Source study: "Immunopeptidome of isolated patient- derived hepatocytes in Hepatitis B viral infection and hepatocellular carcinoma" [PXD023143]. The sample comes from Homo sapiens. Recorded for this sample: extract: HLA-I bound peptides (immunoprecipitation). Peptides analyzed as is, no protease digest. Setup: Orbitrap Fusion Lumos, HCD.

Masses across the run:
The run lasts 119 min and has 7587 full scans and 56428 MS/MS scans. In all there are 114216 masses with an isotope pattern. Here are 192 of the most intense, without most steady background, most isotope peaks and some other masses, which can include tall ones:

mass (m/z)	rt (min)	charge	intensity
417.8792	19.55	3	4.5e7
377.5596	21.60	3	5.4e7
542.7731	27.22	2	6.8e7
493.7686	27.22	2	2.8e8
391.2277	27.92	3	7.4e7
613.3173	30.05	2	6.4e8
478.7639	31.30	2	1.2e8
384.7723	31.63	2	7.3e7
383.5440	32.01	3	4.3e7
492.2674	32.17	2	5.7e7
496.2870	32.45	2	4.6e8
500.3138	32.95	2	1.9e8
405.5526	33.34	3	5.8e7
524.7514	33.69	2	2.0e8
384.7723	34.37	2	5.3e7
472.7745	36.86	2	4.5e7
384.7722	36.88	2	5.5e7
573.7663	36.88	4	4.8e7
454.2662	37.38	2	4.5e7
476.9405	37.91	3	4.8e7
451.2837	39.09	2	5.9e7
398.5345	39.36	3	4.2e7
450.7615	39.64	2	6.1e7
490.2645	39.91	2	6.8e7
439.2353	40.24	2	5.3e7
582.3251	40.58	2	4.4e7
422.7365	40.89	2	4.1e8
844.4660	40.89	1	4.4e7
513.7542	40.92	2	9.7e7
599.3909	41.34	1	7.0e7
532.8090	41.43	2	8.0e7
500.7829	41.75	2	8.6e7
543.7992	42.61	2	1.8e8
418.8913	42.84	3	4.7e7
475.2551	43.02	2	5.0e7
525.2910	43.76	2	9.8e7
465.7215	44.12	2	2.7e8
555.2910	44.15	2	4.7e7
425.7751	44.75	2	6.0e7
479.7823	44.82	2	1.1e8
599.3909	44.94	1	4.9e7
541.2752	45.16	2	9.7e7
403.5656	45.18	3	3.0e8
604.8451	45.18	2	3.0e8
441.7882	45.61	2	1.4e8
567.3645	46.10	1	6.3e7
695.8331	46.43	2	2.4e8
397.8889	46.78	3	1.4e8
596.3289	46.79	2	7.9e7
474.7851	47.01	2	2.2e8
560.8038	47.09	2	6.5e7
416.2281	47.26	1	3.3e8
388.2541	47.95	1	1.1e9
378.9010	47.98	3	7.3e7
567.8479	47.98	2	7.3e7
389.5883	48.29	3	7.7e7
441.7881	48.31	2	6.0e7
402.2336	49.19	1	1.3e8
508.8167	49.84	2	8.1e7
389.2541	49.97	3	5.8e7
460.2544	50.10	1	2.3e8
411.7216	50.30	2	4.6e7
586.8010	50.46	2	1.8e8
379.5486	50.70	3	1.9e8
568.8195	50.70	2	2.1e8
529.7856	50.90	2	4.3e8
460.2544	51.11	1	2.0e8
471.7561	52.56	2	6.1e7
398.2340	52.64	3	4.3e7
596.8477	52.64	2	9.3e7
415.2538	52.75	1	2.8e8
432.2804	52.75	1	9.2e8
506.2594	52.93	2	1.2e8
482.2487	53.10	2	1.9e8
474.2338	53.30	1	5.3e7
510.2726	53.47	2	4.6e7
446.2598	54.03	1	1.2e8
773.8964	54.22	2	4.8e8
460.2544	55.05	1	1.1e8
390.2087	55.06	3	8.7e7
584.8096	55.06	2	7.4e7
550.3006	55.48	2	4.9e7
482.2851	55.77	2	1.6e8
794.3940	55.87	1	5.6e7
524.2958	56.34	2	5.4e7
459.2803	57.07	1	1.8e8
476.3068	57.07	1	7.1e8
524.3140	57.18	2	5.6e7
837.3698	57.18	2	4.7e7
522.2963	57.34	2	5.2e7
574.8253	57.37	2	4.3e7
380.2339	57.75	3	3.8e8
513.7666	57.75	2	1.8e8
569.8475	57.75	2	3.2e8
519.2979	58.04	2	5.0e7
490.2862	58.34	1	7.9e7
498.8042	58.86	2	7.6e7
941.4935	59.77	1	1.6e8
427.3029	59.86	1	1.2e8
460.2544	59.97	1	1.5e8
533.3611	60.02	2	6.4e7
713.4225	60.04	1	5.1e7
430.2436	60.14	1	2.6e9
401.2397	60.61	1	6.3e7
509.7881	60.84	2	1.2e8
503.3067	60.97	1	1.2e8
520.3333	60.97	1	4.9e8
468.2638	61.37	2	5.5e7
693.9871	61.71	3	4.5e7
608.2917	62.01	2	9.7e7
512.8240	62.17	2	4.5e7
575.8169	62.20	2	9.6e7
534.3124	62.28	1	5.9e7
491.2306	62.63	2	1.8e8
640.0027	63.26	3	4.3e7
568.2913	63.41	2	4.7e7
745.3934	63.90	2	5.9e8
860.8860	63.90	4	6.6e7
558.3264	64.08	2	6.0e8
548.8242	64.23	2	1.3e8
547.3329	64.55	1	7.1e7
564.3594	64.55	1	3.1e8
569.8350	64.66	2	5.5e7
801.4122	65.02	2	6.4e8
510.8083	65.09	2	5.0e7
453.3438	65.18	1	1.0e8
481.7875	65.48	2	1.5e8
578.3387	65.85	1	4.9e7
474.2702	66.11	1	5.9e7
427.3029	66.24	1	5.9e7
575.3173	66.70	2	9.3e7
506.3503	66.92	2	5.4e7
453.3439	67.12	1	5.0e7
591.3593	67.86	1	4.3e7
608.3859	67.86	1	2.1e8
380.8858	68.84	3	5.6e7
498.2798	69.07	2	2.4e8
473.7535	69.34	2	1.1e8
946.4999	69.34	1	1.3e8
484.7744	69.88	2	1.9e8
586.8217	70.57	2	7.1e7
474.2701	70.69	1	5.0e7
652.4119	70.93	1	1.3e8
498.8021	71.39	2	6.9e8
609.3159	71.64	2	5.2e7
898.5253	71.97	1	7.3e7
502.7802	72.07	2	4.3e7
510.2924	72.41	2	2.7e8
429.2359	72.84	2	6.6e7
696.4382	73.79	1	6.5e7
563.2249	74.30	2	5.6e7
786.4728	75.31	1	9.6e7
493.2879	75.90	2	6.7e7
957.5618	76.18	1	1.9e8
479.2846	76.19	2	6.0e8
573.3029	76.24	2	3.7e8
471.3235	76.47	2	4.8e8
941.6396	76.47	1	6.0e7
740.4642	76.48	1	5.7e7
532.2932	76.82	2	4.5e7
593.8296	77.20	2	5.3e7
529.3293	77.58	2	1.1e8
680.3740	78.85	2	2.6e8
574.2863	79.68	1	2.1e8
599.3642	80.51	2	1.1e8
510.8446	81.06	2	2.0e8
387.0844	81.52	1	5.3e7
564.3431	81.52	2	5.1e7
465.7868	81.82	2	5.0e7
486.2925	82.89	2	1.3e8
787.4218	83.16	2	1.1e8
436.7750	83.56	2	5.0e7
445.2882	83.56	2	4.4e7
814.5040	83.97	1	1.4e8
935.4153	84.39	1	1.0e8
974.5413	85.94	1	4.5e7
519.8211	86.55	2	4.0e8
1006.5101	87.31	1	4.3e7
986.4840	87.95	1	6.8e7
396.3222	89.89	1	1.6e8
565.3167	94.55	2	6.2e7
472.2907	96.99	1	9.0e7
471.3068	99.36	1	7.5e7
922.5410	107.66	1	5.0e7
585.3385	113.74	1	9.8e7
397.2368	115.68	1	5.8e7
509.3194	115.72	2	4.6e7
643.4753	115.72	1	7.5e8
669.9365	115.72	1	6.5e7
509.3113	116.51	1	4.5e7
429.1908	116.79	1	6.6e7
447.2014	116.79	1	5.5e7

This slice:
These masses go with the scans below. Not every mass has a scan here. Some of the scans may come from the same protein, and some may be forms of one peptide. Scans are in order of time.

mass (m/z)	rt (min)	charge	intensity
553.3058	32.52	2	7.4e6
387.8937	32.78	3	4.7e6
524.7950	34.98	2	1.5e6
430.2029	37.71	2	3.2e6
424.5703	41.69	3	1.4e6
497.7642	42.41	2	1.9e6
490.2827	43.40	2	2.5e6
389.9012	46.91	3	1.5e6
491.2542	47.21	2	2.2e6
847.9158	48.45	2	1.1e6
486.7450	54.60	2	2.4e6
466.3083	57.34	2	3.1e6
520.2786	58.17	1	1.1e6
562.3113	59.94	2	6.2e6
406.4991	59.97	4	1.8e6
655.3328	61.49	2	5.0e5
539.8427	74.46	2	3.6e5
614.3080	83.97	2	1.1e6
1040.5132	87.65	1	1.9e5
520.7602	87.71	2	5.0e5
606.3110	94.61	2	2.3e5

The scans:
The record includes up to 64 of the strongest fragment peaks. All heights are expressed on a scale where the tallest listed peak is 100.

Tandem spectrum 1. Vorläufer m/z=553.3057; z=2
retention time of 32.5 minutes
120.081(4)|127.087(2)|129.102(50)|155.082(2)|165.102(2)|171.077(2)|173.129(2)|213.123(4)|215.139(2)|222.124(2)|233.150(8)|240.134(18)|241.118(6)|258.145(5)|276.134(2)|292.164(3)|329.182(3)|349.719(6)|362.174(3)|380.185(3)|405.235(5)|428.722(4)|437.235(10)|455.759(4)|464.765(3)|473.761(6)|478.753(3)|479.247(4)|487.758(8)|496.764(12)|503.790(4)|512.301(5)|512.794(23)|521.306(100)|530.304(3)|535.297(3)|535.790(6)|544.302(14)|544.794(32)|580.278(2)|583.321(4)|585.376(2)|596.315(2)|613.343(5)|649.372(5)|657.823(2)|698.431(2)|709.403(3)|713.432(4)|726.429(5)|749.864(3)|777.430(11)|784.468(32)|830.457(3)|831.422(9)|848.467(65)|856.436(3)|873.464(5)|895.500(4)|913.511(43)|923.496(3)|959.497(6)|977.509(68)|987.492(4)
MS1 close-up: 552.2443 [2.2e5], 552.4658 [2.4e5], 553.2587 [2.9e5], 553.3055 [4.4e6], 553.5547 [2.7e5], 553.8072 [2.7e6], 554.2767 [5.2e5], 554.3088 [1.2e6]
Identified fragments: y2 233.150; y3 380.185; y5 649.372; y6 777.430; y7 848.467; y8 977.509; b2 258.145; b3 329.182; b5 613.343; b6 726.429; b7 873.464; b7++ 437.235; b8++ 487.758; y2-H2O 215.139; y3-H2O 362.174; y5-CH4SO 585.376; y6-CH4SO 713.432; y7-CH4SO 784.468; y7-H2O 830.457; y8-CH4SO 913.511; y8-H2O 959.497; b2-H2O 240.134; b2-NH3 241.118; b5-NH3 596.315; b6-NH3 709.403; b7-NH3 856.436; b7-NH3++ 428.722; b8-H2O++ 478.753; b8-NH3++ 479.247; a6 698.431; precursor-CH4SO++ 521.306; precursor-H2O++ 544.302; precursor-NH3++ 544.794
Best hit: KEAQRIM[+15.9949]TL
Confidence: 0.99
Not ruled out: nothing close
Protein: Immediate early response gene 2 protein (IER2, Q9BTL4)

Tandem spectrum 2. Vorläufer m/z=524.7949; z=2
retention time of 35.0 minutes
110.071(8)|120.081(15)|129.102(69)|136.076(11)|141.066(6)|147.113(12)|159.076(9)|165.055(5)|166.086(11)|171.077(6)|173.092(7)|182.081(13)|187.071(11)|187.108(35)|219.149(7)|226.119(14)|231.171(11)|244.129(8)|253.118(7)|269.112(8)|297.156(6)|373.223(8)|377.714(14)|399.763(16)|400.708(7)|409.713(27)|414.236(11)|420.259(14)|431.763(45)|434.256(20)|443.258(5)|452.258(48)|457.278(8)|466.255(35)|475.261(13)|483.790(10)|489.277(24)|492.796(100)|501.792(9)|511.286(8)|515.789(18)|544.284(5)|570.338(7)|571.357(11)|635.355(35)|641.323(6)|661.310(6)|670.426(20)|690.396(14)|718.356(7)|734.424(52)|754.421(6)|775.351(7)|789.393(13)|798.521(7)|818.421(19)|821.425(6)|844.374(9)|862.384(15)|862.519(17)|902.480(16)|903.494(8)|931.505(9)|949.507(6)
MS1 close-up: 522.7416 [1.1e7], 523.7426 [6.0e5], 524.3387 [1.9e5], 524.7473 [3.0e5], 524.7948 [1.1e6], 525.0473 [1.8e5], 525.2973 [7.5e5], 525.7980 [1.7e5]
Identified fragments: y2 231.171; y5 635.355; y6 734.424; y7 862.519; y7++ 431.763; y8++ 489.277; b2 187.071; b4 414.236; b5 570.338; b7 818.421; b7++ 409.713; b8 931.505; b8++ 466.255; y5-CH4SO 571.357; y6-CH4SO 670.426; y7-CH4SO 798.521; y7-CH4SO++ 399.763; y8-CH4SO++ 457.278; b3-H2O 297.156; b7-CH4SO 754.421; b7-H2O++ 400.708; a2 159.076; precursor-CH4SO++ 492.796; precursor-H2O++ 515.789
Best hit: ADKVRTM[+15.9949]LV
Confidence: 0.99
Not ruled out: nothing close
Protein: Eukaryotic translation initiation factor 3 subunit C-like protein (EIF3CL, B5ME19) (or a close relative)

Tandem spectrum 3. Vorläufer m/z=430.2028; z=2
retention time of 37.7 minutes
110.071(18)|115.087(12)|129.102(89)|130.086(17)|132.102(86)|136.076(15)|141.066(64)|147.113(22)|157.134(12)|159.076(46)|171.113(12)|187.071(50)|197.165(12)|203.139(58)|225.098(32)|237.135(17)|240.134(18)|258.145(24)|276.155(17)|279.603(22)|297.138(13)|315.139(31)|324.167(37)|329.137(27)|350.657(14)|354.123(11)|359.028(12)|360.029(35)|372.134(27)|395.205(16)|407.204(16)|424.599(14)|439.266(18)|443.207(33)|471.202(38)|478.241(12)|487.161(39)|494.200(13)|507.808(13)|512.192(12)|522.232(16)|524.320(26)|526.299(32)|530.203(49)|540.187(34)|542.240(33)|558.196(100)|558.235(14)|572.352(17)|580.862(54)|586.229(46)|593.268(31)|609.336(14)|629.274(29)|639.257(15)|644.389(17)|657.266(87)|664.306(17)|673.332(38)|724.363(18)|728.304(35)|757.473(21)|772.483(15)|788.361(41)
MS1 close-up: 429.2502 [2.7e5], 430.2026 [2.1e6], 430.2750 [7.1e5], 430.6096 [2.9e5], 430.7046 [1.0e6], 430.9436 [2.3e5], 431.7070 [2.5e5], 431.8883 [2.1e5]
Identified fragments: y1 132.102; y2 203.139; y4 439.266; y5 526.299; y6 673.332; y7 788.361; b2 187.071; b5 558.196; b5++ 279.603; b6 657.266; b6++ 329.137; b7 728.304; y6-CH4SO 609.336; y7-CH4SO 724.363; b5-CH4SO 494.200; b5-H2O 540.187; b6-CH4SO 593.268; b6-H2O 639.257; b7-CH4SO 664.306; a2 159.076; a5 530.203; a6 629.274; internal SHV 324.167; internal M[+15.9949]SH-H2O 354.123; internal M[+15.9949]SH 372.134; internal SHVA 395.205; internal M[+15.9949]SHV 471.202; internal DM[+15.9949]SH 487.161; imm H 110.071
Best hit: ADM[+15.9949]SHVAL
Confidence: 0.99
Not ruled out: nothing close
Protein: Coatomer subunit alpha (COPA, P53621)

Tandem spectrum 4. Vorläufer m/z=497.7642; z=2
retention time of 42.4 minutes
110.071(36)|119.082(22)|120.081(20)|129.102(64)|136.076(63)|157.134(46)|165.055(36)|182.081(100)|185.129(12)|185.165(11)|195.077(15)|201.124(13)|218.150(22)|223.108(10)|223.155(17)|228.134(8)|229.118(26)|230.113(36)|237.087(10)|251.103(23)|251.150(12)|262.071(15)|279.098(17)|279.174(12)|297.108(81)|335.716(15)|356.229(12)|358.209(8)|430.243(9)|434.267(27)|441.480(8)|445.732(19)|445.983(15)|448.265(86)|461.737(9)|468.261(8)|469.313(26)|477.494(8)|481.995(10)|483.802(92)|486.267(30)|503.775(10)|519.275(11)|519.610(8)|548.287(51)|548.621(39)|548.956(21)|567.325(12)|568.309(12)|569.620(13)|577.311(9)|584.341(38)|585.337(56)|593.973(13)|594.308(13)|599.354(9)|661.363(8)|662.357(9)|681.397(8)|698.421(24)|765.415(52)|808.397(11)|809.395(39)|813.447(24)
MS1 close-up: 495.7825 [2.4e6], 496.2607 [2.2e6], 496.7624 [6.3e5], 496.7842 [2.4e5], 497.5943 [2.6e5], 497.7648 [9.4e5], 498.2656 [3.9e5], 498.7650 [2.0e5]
Identified fragments: y1 182.081; y2 297.108; y6 765.415; b2 230.113; b3 358.209; b4 486.267; b5 585.337; b6 698.421; b7 813.447; y2-H2O 279.098; b4-H2O 468.261; b5-H2O 567.325; b5-NH3 568.309; b6-NH3 681.397; internal KQV 356.229; internal KQVL 469.313; imm Y 136.076
Best hit: TQKQVLDY
Confidence: 0.90
Not ruled out: TQKQLVDY [0.05]
Protein: FERM, ARHGEF and pleckstrin domain-containing protein 1 (FARP1, Q9Y4F1)

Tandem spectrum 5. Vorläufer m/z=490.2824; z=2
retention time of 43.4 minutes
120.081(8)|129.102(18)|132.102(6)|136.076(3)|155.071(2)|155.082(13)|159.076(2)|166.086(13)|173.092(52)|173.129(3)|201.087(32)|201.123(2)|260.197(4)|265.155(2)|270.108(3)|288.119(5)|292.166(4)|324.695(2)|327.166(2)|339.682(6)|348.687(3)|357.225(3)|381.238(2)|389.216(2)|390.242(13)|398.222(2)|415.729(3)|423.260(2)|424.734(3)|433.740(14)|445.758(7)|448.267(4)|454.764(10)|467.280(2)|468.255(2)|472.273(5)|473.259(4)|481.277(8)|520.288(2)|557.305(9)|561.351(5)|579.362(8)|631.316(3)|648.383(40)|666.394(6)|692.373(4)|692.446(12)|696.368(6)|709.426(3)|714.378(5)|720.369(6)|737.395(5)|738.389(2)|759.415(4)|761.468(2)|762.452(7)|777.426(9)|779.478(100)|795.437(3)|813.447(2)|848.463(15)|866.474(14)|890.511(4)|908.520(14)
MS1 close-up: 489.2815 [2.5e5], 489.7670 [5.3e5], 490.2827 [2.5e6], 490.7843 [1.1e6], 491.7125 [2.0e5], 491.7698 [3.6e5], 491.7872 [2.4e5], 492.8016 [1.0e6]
Identified fragments: y1 132.102; y2 260.197; y3 423.260; y4 579.362; y5 692.446; y6 779.478; y6++ 390.242; y7 908.520; y7++ 454.764; b2 201.087; b3 288.119; b5 557.305; b6 720.369; b7 848.463; b7++ 424.734; y4-H2O 561.351; y6-H2O 761.468; y6-NH3 762.452; y6-H2O++ 381.238; y7-H2O 890.511; y7-H2O++ 445.758; b3-H2O 270.108; b7-H2O++ 415.729; a2 173.092; a6 692.373; precursor-H2O++ 481.277; internal SL-CO 173.129; internal SL 201.123; internal YK 292.166; internal SLR 357.225; internal RYK 448.267; internal SLRY 520.288; imm Y 136.076
Best hit: AESLRYKL
Confidence: 0.99
Not ruled out: nothing close
Protein: Small ribosomal subunit protein uS3 (RPS3, P23396)

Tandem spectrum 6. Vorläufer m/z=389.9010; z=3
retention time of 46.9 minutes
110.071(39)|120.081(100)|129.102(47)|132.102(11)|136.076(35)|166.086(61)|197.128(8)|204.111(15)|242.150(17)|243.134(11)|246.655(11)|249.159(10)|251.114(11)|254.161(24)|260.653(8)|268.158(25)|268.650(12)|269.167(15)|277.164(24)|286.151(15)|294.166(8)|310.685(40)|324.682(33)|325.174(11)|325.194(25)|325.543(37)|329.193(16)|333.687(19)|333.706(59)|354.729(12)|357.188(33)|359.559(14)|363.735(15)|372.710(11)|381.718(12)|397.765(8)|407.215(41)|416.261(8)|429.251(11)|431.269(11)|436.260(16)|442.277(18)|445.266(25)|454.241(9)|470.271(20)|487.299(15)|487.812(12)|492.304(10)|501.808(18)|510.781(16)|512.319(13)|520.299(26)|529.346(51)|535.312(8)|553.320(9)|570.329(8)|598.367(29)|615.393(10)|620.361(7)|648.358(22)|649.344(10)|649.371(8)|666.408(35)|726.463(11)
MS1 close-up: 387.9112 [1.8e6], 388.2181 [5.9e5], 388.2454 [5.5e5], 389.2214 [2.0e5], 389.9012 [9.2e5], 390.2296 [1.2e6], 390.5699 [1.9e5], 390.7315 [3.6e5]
Identified fragments: y1 166.086; y4 570.329; b2 286.151; b3 357.188; b4 470.271; b5 598.367; b6 726.463; b6++ 363.735; b7++ 445.266; b8++ 501.808; b6-H2O++ 354.729; b7-H2O++ 436.260; a3 329.193; a4 442.277; imm F 120.081; imm Y 136.076
Best hit: REALKKYLF
Confidence: 0.99
Not ruled out: nothing close
Protein: E3 ubiquitin-protein ligase ARIH2 (ARIH2, O95376)

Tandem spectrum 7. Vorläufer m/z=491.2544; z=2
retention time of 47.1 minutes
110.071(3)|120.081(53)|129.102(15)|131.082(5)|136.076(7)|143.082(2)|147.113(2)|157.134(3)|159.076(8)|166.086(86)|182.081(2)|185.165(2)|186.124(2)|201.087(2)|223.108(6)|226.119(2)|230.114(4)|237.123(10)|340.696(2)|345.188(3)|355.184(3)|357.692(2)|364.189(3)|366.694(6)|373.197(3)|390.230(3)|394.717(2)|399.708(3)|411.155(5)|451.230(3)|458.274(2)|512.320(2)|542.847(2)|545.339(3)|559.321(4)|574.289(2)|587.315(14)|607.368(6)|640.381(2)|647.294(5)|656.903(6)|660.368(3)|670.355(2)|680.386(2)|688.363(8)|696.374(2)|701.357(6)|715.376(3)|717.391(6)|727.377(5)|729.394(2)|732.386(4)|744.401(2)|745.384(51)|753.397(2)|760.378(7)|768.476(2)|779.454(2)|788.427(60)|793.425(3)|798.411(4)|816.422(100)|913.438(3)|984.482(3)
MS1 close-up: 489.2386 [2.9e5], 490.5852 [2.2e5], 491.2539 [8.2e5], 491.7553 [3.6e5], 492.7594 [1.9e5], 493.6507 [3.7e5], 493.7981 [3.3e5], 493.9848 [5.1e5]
Identified fragments: y1 166.086; y2 237.123; y7 793.425; b3 345.188; b4 458.274; b5 587.315; b6 688.363; b7 745.384; b7++ 373.197; b8 816.422; b6-H2O 670.355; b7-H2O 727.377; b7-H2O++ 364.189; b8-H2O 798.411; b8-H2O++ 399.708; a5 559.321; a6 660.368; a7 717.391; a8 788.427; internal TG-CO 131.082; internal TG 159.076; internal TGA 230.114; imm F 120.081
Best hit: STRLETGAF
Confidence: 0.99
Not ruled out: nothing close
Protein: Derlin-1 (DERL1, Q9BUN8)

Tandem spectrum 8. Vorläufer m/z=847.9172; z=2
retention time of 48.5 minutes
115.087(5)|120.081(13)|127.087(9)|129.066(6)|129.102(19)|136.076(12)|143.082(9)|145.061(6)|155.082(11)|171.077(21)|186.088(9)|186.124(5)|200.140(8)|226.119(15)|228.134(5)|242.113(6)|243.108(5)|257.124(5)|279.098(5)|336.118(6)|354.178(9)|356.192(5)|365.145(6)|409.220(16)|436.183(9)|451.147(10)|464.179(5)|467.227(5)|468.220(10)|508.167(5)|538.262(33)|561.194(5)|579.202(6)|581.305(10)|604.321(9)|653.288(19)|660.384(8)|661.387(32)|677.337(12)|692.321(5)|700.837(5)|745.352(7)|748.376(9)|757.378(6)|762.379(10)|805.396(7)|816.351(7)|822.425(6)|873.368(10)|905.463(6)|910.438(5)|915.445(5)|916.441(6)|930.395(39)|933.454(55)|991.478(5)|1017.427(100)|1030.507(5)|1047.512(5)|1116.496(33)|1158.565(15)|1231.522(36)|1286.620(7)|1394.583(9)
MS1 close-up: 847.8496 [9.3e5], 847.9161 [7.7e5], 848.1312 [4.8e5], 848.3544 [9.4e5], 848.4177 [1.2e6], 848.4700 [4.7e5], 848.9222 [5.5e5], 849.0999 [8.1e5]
Identified fragments: y6 762.379; b2 186.088; b3 257.124; b4 354.178; b6 604.321; b8 748.376; b9 805.396; b10 933.454; b10++ 467.227; b11 1030.507; b12 1158.565; b13 1286.620; b14++ 700.837; b15++ 757.378; y6-NH3 745.352; b10-H2O 915.445; b14-NH3++ 692.321; a10 905.463; internal QNL 356.192; internal PQQN 468.220; internal PQQNL 581.305; imm Y 136.076
Best hit: GQAPHLGSGQPQQNLY
Confidence: 0.99
Not ruled out: nothing close
Protein: Ataxin-2-like protein (ATXN2L, Q8WWM7)

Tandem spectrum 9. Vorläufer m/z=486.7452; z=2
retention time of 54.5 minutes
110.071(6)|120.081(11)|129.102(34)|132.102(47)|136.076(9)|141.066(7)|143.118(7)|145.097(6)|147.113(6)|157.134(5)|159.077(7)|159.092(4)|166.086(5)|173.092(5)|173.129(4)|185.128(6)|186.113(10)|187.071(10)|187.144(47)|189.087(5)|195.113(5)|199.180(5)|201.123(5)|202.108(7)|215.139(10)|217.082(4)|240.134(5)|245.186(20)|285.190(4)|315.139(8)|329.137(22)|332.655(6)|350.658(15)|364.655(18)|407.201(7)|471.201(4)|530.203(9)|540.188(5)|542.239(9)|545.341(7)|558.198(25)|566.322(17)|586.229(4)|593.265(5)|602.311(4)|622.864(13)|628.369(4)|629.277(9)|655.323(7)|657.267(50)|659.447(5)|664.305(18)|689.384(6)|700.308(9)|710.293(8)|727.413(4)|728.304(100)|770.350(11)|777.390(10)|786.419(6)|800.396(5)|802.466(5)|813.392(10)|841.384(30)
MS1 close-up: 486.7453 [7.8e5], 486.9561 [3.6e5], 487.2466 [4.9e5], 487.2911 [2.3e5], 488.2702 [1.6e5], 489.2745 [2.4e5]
Relative to scan 3, this peptide measures about 113.08 Da heavier. Shared peaks include that scan's b2, b5, b6, b6++, b7 and y1. Moved by the same mass: that scan's y6 to 786.419 (y7 here).
Identified fragments: y1 132.102; y2 245.186; y7 786.419; b2 187.071; b5 558.198; b6 657.267; b6++ 329.137; b7 728.304; b7++ 364.655; b8 841.384; b5-H2O 540.188; b6-CH4SO 593.265; b7-CH4SO 664.305; b7-H2O 710.293; b8-CH4SO 777.390; a2 159.077; a5 530.203; a7 700.308; a8 813.392; internal AL-CO 157.134; internal AL 185.128; internal M[+15.9949]SHV 471.201; imm H 110.071
Best hit: ADM[+15.9949]SHVALL
Confidence: 0.99
Not ruled out: nothing close
Protein: Coatomer subunit alpha (COPA, P53621)

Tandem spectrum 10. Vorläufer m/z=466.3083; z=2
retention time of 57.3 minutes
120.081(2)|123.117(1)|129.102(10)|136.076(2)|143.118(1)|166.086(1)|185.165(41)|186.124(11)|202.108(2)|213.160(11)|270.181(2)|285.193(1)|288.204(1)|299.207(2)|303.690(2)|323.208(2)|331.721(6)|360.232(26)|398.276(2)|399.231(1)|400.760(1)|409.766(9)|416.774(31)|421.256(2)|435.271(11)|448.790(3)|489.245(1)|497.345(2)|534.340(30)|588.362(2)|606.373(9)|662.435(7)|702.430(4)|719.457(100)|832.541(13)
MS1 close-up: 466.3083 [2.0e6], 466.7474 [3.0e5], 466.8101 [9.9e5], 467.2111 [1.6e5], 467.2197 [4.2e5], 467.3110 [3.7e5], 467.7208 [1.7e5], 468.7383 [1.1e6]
Identified fragments: y2 288.204; y3 435.271; y4 534.340; y5 662.435; y5++ 331.721; y6 719.457; y6++ 360.232; y7 832.541; y7++ 416.774; b2 213.160; b3 270.181; b4 398.276; b5 497.345; b7++ 400.760; y5-NH3++ 323.208; y6-NH3 702.430; a2 185.165; internal GK 186.124; internal GKV 285.193; internal LGK 299.207; imm F 120.081
Best hit: VLGKVFRL
Confidence: 0.99
Not ruled out: nothing close
Protein: Hepatic sodium/bile acid cotransporter (SLC10A1, Q14973)

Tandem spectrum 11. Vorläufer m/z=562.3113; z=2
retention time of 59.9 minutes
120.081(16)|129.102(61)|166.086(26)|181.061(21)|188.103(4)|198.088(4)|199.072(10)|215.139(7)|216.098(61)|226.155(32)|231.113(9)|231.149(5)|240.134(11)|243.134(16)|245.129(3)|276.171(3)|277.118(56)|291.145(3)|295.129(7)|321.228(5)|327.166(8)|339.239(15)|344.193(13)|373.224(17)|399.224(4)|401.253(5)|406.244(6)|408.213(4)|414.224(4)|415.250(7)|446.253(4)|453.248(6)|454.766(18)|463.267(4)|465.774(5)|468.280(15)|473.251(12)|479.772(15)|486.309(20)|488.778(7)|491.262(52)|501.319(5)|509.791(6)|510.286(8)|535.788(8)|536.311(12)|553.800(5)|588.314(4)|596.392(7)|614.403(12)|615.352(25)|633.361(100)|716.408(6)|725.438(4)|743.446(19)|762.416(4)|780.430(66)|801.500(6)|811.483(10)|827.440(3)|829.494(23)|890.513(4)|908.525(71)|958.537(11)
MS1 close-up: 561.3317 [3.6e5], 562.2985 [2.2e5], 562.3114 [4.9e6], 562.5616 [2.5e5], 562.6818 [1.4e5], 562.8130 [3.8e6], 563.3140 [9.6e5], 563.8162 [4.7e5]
Identified fragments: y1 166.086; y2 295.129; y3 408.213; y4 536.311; y5 633.361; y6 780.430; y7 908.525; y7++ 454.766; b2 216.098; b3 344.193; b4 491.262; b5 588.314; b6 716.408; b7 829.494; b7++ 415.250; b8 958.537; b8++ 479.772; y2-H2O 277.118; y5-H2O 615.352; y6-H2O 762.416; y7-H2O 890.513; y7-NH3++ 446.253; y8-H2O++ 509.791; y8-NH3++ 510.286; b2-H2O 198.088; b2-NH3 199.072; b3-NH3 327.166; b4-H2O 473.251; b7-H2O 811.483; b7-H2O++ 406.244; a2 188.103; a4 463.267; a7 801.500; precursor-NH3++ 553.800; internal IE-CO 215.139; internal PK 226.155; internal IE 243.134; internal FP 245.129; internal KF 276.171; internal PKI 339.239; internal KFP 373.224; internal PKIE 468.280; internal FPKI 486.309; internal KFPK 501.319; imm F 120.081
Best hit: SQKFPKIEF
Confidence: 0.99
Not ruled out: nothing close
Protein: Afamin (AFM, P43652)

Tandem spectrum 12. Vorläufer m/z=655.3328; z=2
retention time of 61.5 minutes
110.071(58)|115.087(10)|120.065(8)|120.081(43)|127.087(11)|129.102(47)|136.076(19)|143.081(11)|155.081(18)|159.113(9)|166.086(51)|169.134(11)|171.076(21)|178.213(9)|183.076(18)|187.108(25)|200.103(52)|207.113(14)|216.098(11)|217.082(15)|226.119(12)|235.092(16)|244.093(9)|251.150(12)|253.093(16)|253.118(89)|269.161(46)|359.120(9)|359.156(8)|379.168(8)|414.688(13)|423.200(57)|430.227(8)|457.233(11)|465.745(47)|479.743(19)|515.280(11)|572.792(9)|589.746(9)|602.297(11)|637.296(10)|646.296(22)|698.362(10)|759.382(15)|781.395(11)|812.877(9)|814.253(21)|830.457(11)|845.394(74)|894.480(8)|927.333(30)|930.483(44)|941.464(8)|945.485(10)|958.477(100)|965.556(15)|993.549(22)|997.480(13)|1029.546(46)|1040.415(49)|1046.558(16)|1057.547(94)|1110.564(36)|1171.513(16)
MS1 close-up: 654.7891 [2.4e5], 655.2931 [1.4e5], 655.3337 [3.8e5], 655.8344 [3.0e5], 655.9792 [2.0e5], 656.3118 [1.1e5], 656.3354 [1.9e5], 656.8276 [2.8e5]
Identified fragments: y1 166.086; y2 253.118; y8 997.480; y9 1110.564; b2 200.103; b6 698.362; b7 845.394; b7++ 423.200; b8 958.477; b8++ 479.743; b9 1057.547; b10++ 572.792; y9-CH4SO 1046.558; b2-NH3 183.076; b7-CH4SO 781.395; b7-NH3++ 414.688; b8-CH4SO 894.480; b9-CH4SO 993.549; a8 930.483; a9 1029.546; internal VS-CO 159.113; internal VS 187.108; imm F 120.081
Best hit: AQLNRDM[+15.9949]IVSF
Confidence: 0.99
Not ruled out: nothing close
Protein: Derlin-1 (DERL1, Q9BUN8)

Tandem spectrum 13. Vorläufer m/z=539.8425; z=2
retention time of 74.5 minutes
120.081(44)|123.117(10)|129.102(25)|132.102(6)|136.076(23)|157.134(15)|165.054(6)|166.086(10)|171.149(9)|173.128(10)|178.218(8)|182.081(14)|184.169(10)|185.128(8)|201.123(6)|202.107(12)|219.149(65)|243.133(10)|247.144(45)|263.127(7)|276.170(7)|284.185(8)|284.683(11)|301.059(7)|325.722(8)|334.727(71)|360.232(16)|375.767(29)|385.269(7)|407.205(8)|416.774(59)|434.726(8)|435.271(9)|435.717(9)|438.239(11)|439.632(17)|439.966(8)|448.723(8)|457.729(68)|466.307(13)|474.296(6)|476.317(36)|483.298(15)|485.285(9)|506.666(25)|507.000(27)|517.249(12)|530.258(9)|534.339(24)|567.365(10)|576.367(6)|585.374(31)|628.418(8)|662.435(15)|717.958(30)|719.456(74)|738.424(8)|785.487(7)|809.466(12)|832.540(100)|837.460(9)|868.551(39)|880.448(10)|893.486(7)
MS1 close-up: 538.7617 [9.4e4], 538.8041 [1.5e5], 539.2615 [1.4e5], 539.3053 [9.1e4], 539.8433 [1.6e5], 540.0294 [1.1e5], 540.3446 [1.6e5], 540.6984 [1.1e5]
Against scan 10, this peptide measures about 147.07 Da heavier. Recurring here: that scan's y3, y4, y5, y6, y7 and y7++. Moved by the same mass, divided by the ion's charge: scan 10's b2 to 360.232 (b3 here), b7++ to 474.296 (b8++ here).
Identified fragments: y1 132.102; y3 435.271; y4 534.339; y5 662.435; y6 719.456; y7 832.540; y7++ 416.774; y8++ 466.307; b2 247.144; b3 360.232; b8++ 474.296; a2 219.149; imm F 120.081
Best hit: FVLGKVFRL
Confidence: 0.99
Not ruled out: nothing close
Protein: Hepatic sodium/bile acid cotransporter (SLC10A1, Q14973)

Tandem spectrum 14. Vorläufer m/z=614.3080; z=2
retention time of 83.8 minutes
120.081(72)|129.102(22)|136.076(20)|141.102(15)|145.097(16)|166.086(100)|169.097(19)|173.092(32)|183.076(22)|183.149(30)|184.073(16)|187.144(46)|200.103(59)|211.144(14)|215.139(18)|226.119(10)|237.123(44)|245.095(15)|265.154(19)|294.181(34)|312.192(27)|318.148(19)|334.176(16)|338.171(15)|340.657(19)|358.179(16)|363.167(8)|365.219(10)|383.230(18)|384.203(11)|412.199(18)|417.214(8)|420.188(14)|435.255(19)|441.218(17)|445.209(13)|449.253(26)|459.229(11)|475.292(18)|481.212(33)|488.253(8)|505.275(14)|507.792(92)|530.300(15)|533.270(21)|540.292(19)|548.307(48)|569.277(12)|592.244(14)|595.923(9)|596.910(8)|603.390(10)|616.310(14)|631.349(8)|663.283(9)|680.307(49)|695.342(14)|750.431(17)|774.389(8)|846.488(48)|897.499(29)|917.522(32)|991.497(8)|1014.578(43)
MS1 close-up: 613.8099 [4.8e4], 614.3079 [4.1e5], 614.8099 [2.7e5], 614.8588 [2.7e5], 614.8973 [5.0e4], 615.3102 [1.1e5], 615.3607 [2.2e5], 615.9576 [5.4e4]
Identified fragments: y1 166.086; y2 237.123; y3 338.171; y5 548.307; y6 695.342; b2 200.103; b3 363.167; b4 420.188; b5 533.270; b6 680.307; b9 991.497; y5-H2O 530.300; y6-CH4SO 631.349; b2-NH3 183.076; b6-CH4SO 616.310; b6-NH3 663.283; a5 505.275; internal PLT-H2O 294.181; internal PLT 312.192; internal GIM[+15.9949] 318.148; internal YGI 334.176; internal IM[+15.9949]P 358.179; internal PLTA 383.230; internal M[+15.9949]PLT 459.229; internal YGIM[+15.9949] 481.212; imm F 120.081; imm Y 136.076
Best hit: AQYGIM[+15.9949]PLTAF
Confidence: 0.99
Not ruled out: nothing close
Protein: Hepatic sodium/bile acid cotransporter (SLC10A1, Q14973)

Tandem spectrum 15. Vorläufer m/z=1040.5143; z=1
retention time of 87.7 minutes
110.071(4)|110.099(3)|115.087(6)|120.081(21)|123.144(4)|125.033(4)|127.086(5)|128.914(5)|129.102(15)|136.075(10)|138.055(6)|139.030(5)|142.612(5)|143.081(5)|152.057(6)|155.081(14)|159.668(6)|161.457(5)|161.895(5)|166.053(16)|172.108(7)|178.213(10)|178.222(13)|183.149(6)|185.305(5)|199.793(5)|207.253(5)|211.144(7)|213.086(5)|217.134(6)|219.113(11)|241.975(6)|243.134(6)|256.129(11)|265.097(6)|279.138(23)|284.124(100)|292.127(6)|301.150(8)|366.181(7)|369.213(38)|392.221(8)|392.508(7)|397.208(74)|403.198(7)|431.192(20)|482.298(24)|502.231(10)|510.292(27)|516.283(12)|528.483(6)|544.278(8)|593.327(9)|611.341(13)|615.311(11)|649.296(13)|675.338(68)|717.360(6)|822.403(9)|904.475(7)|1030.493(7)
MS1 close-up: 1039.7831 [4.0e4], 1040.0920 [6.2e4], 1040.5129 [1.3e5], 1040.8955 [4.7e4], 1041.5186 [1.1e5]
Identified fragments: y1 166.053; y2 279.138; y3 392.221; y6 675.338; y7 822.403; b2 219.113; b3 366.181; b6 649.296; y6-CH4SO 611.341; internal PGE 284.124; internal PGEI 397.208; internal FPGE 431.192; internal PGEIL 510.292; imm F 120.081
Best hit: FAFPGEILM[+15.9949]
Confidence: 0.99
Not ruled out: nothing close
Protein: Excitatory amino acid transporter 3 (SLC1A1, P43005)

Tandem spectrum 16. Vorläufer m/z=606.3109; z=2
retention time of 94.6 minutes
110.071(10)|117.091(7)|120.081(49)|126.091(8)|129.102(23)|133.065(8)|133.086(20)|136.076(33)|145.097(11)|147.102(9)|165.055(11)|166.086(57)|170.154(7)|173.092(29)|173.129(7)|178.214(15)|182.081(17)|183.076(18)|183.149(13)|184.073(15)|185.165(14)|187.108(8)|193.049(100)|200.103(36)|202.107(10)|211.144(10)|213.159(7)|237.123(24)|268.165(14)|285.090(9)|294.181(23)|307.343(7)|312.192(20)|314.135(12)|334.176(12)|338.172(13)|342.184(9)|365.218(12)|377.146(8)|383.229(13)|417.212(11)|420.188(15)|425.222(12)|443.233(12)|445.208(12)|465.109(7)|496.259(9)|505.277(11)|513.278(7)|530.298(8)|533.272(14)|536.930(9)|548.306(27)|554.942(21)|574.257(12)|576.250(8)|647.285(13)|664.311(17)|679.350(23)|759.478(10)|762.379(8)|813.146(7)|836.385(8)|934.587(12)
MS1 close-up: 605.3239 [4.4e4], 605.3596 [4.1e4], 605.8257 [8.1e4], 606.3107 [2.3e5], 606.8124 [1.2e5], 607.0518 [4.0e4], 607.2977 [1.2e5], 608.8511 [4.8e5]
Compared with scan 14, this peptide measures about 15.99 Da lighter. Shared peaks include that scan's b2, b4, b5, y1, y2, y3 and y5. Moved by the same mass: scan 14's b6 to 664.311, y6 to 679.350.
Identified fragments: y1 166.086; y2 237.123; y3 338.172; y5 548.306; y6 679.350; b2 200.103; b4 420.188; b5 533.272; b6 664.311; y5-H2O 530.298; b2-NH3 183.076; b6-NH3 647.285; a5 505.277; internal PLT-H2O 294.181; internal PLT 312.192; internal YGI 334.176; internal IMP 342.184; internal PLTA 383.229; internal MPLT 443.233; imm F 120.081; imm Y 136.076
Best hit: AQYGIMPLTAF
Confidence: 0.99
Not ruled out: nothing close
Protein: Hepatic sodium/bile acid cotransporter (SLC10A1, Q14973)

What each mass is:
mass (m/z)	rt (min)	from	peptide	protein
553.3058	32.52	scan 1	KEAQRIM[+15.9949]TL	IER2
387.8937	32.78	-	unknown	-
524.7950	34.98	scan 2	ADKVRTM[+15.9949]LV	EIF3CL (or a close relative)
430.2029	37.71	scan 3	ADM[+15.9949]SHVAL	COPA
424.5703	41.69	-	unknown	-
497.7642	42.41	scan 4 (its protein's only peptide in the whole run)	TQKQVLDY	FARP1 (rests on one peptide)
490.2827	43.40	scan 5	AESLRYKL	RPS3
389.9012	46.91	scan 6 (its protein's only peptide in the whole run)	REALKKYLF	ARIH2 (rests on one peptide)
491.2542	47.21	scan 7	STRLETGAF	DERL1
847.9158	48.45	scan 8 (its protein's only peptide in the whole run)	GQAPHLGSGQPQQNLY	ATXN2L (rests on one peptide)
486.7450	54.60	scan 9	ADM[+15.9949]SHVALL	COPA
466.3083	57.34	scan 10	VLGKVFRL	SLC10A1
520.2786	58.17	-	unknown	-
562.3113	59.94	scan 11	SQKFPKIEF	AFM
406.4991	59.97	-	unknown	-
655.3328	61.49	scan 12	AQLNRDM[+15.9949]IVSF	DERL1
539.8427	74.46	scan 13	FVLGKVFRL	SLC10A1
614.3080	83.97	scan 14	AQYGIM[+15.9949]PLTAF	SLC10A1
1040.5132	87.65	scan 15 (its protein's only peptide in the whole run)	FAFPGEILM[+15.9949]	SLC1A1 (rests on one peptide)
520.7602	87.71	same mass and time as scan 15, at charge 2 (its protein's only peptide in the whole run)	FAFPGEILM[+15.9949]	SLC1A1 (rests on one peptide)
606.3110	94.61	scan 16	AQYGIMPLTAF	SLC10A1

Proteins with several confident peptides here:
- Scans 3 and 9: 2 peptides of Coatomer subunit alpha (COPA, P53621). These scans cover residues 498-506 of its 1224 residues.
- Scans 7 and 12: 2 peptides of Derlin-1 (DERL1, Q9BUN8). These scans cover residues 83-91 and 134-144 of its 251 residues.
- Scans 10, 13, 14 and 16: 3 peptides of Hepatic sodium/bile acid cotransporter (SLC10A1, Q14973). These scans cover residues 67-85 of its 349 residues.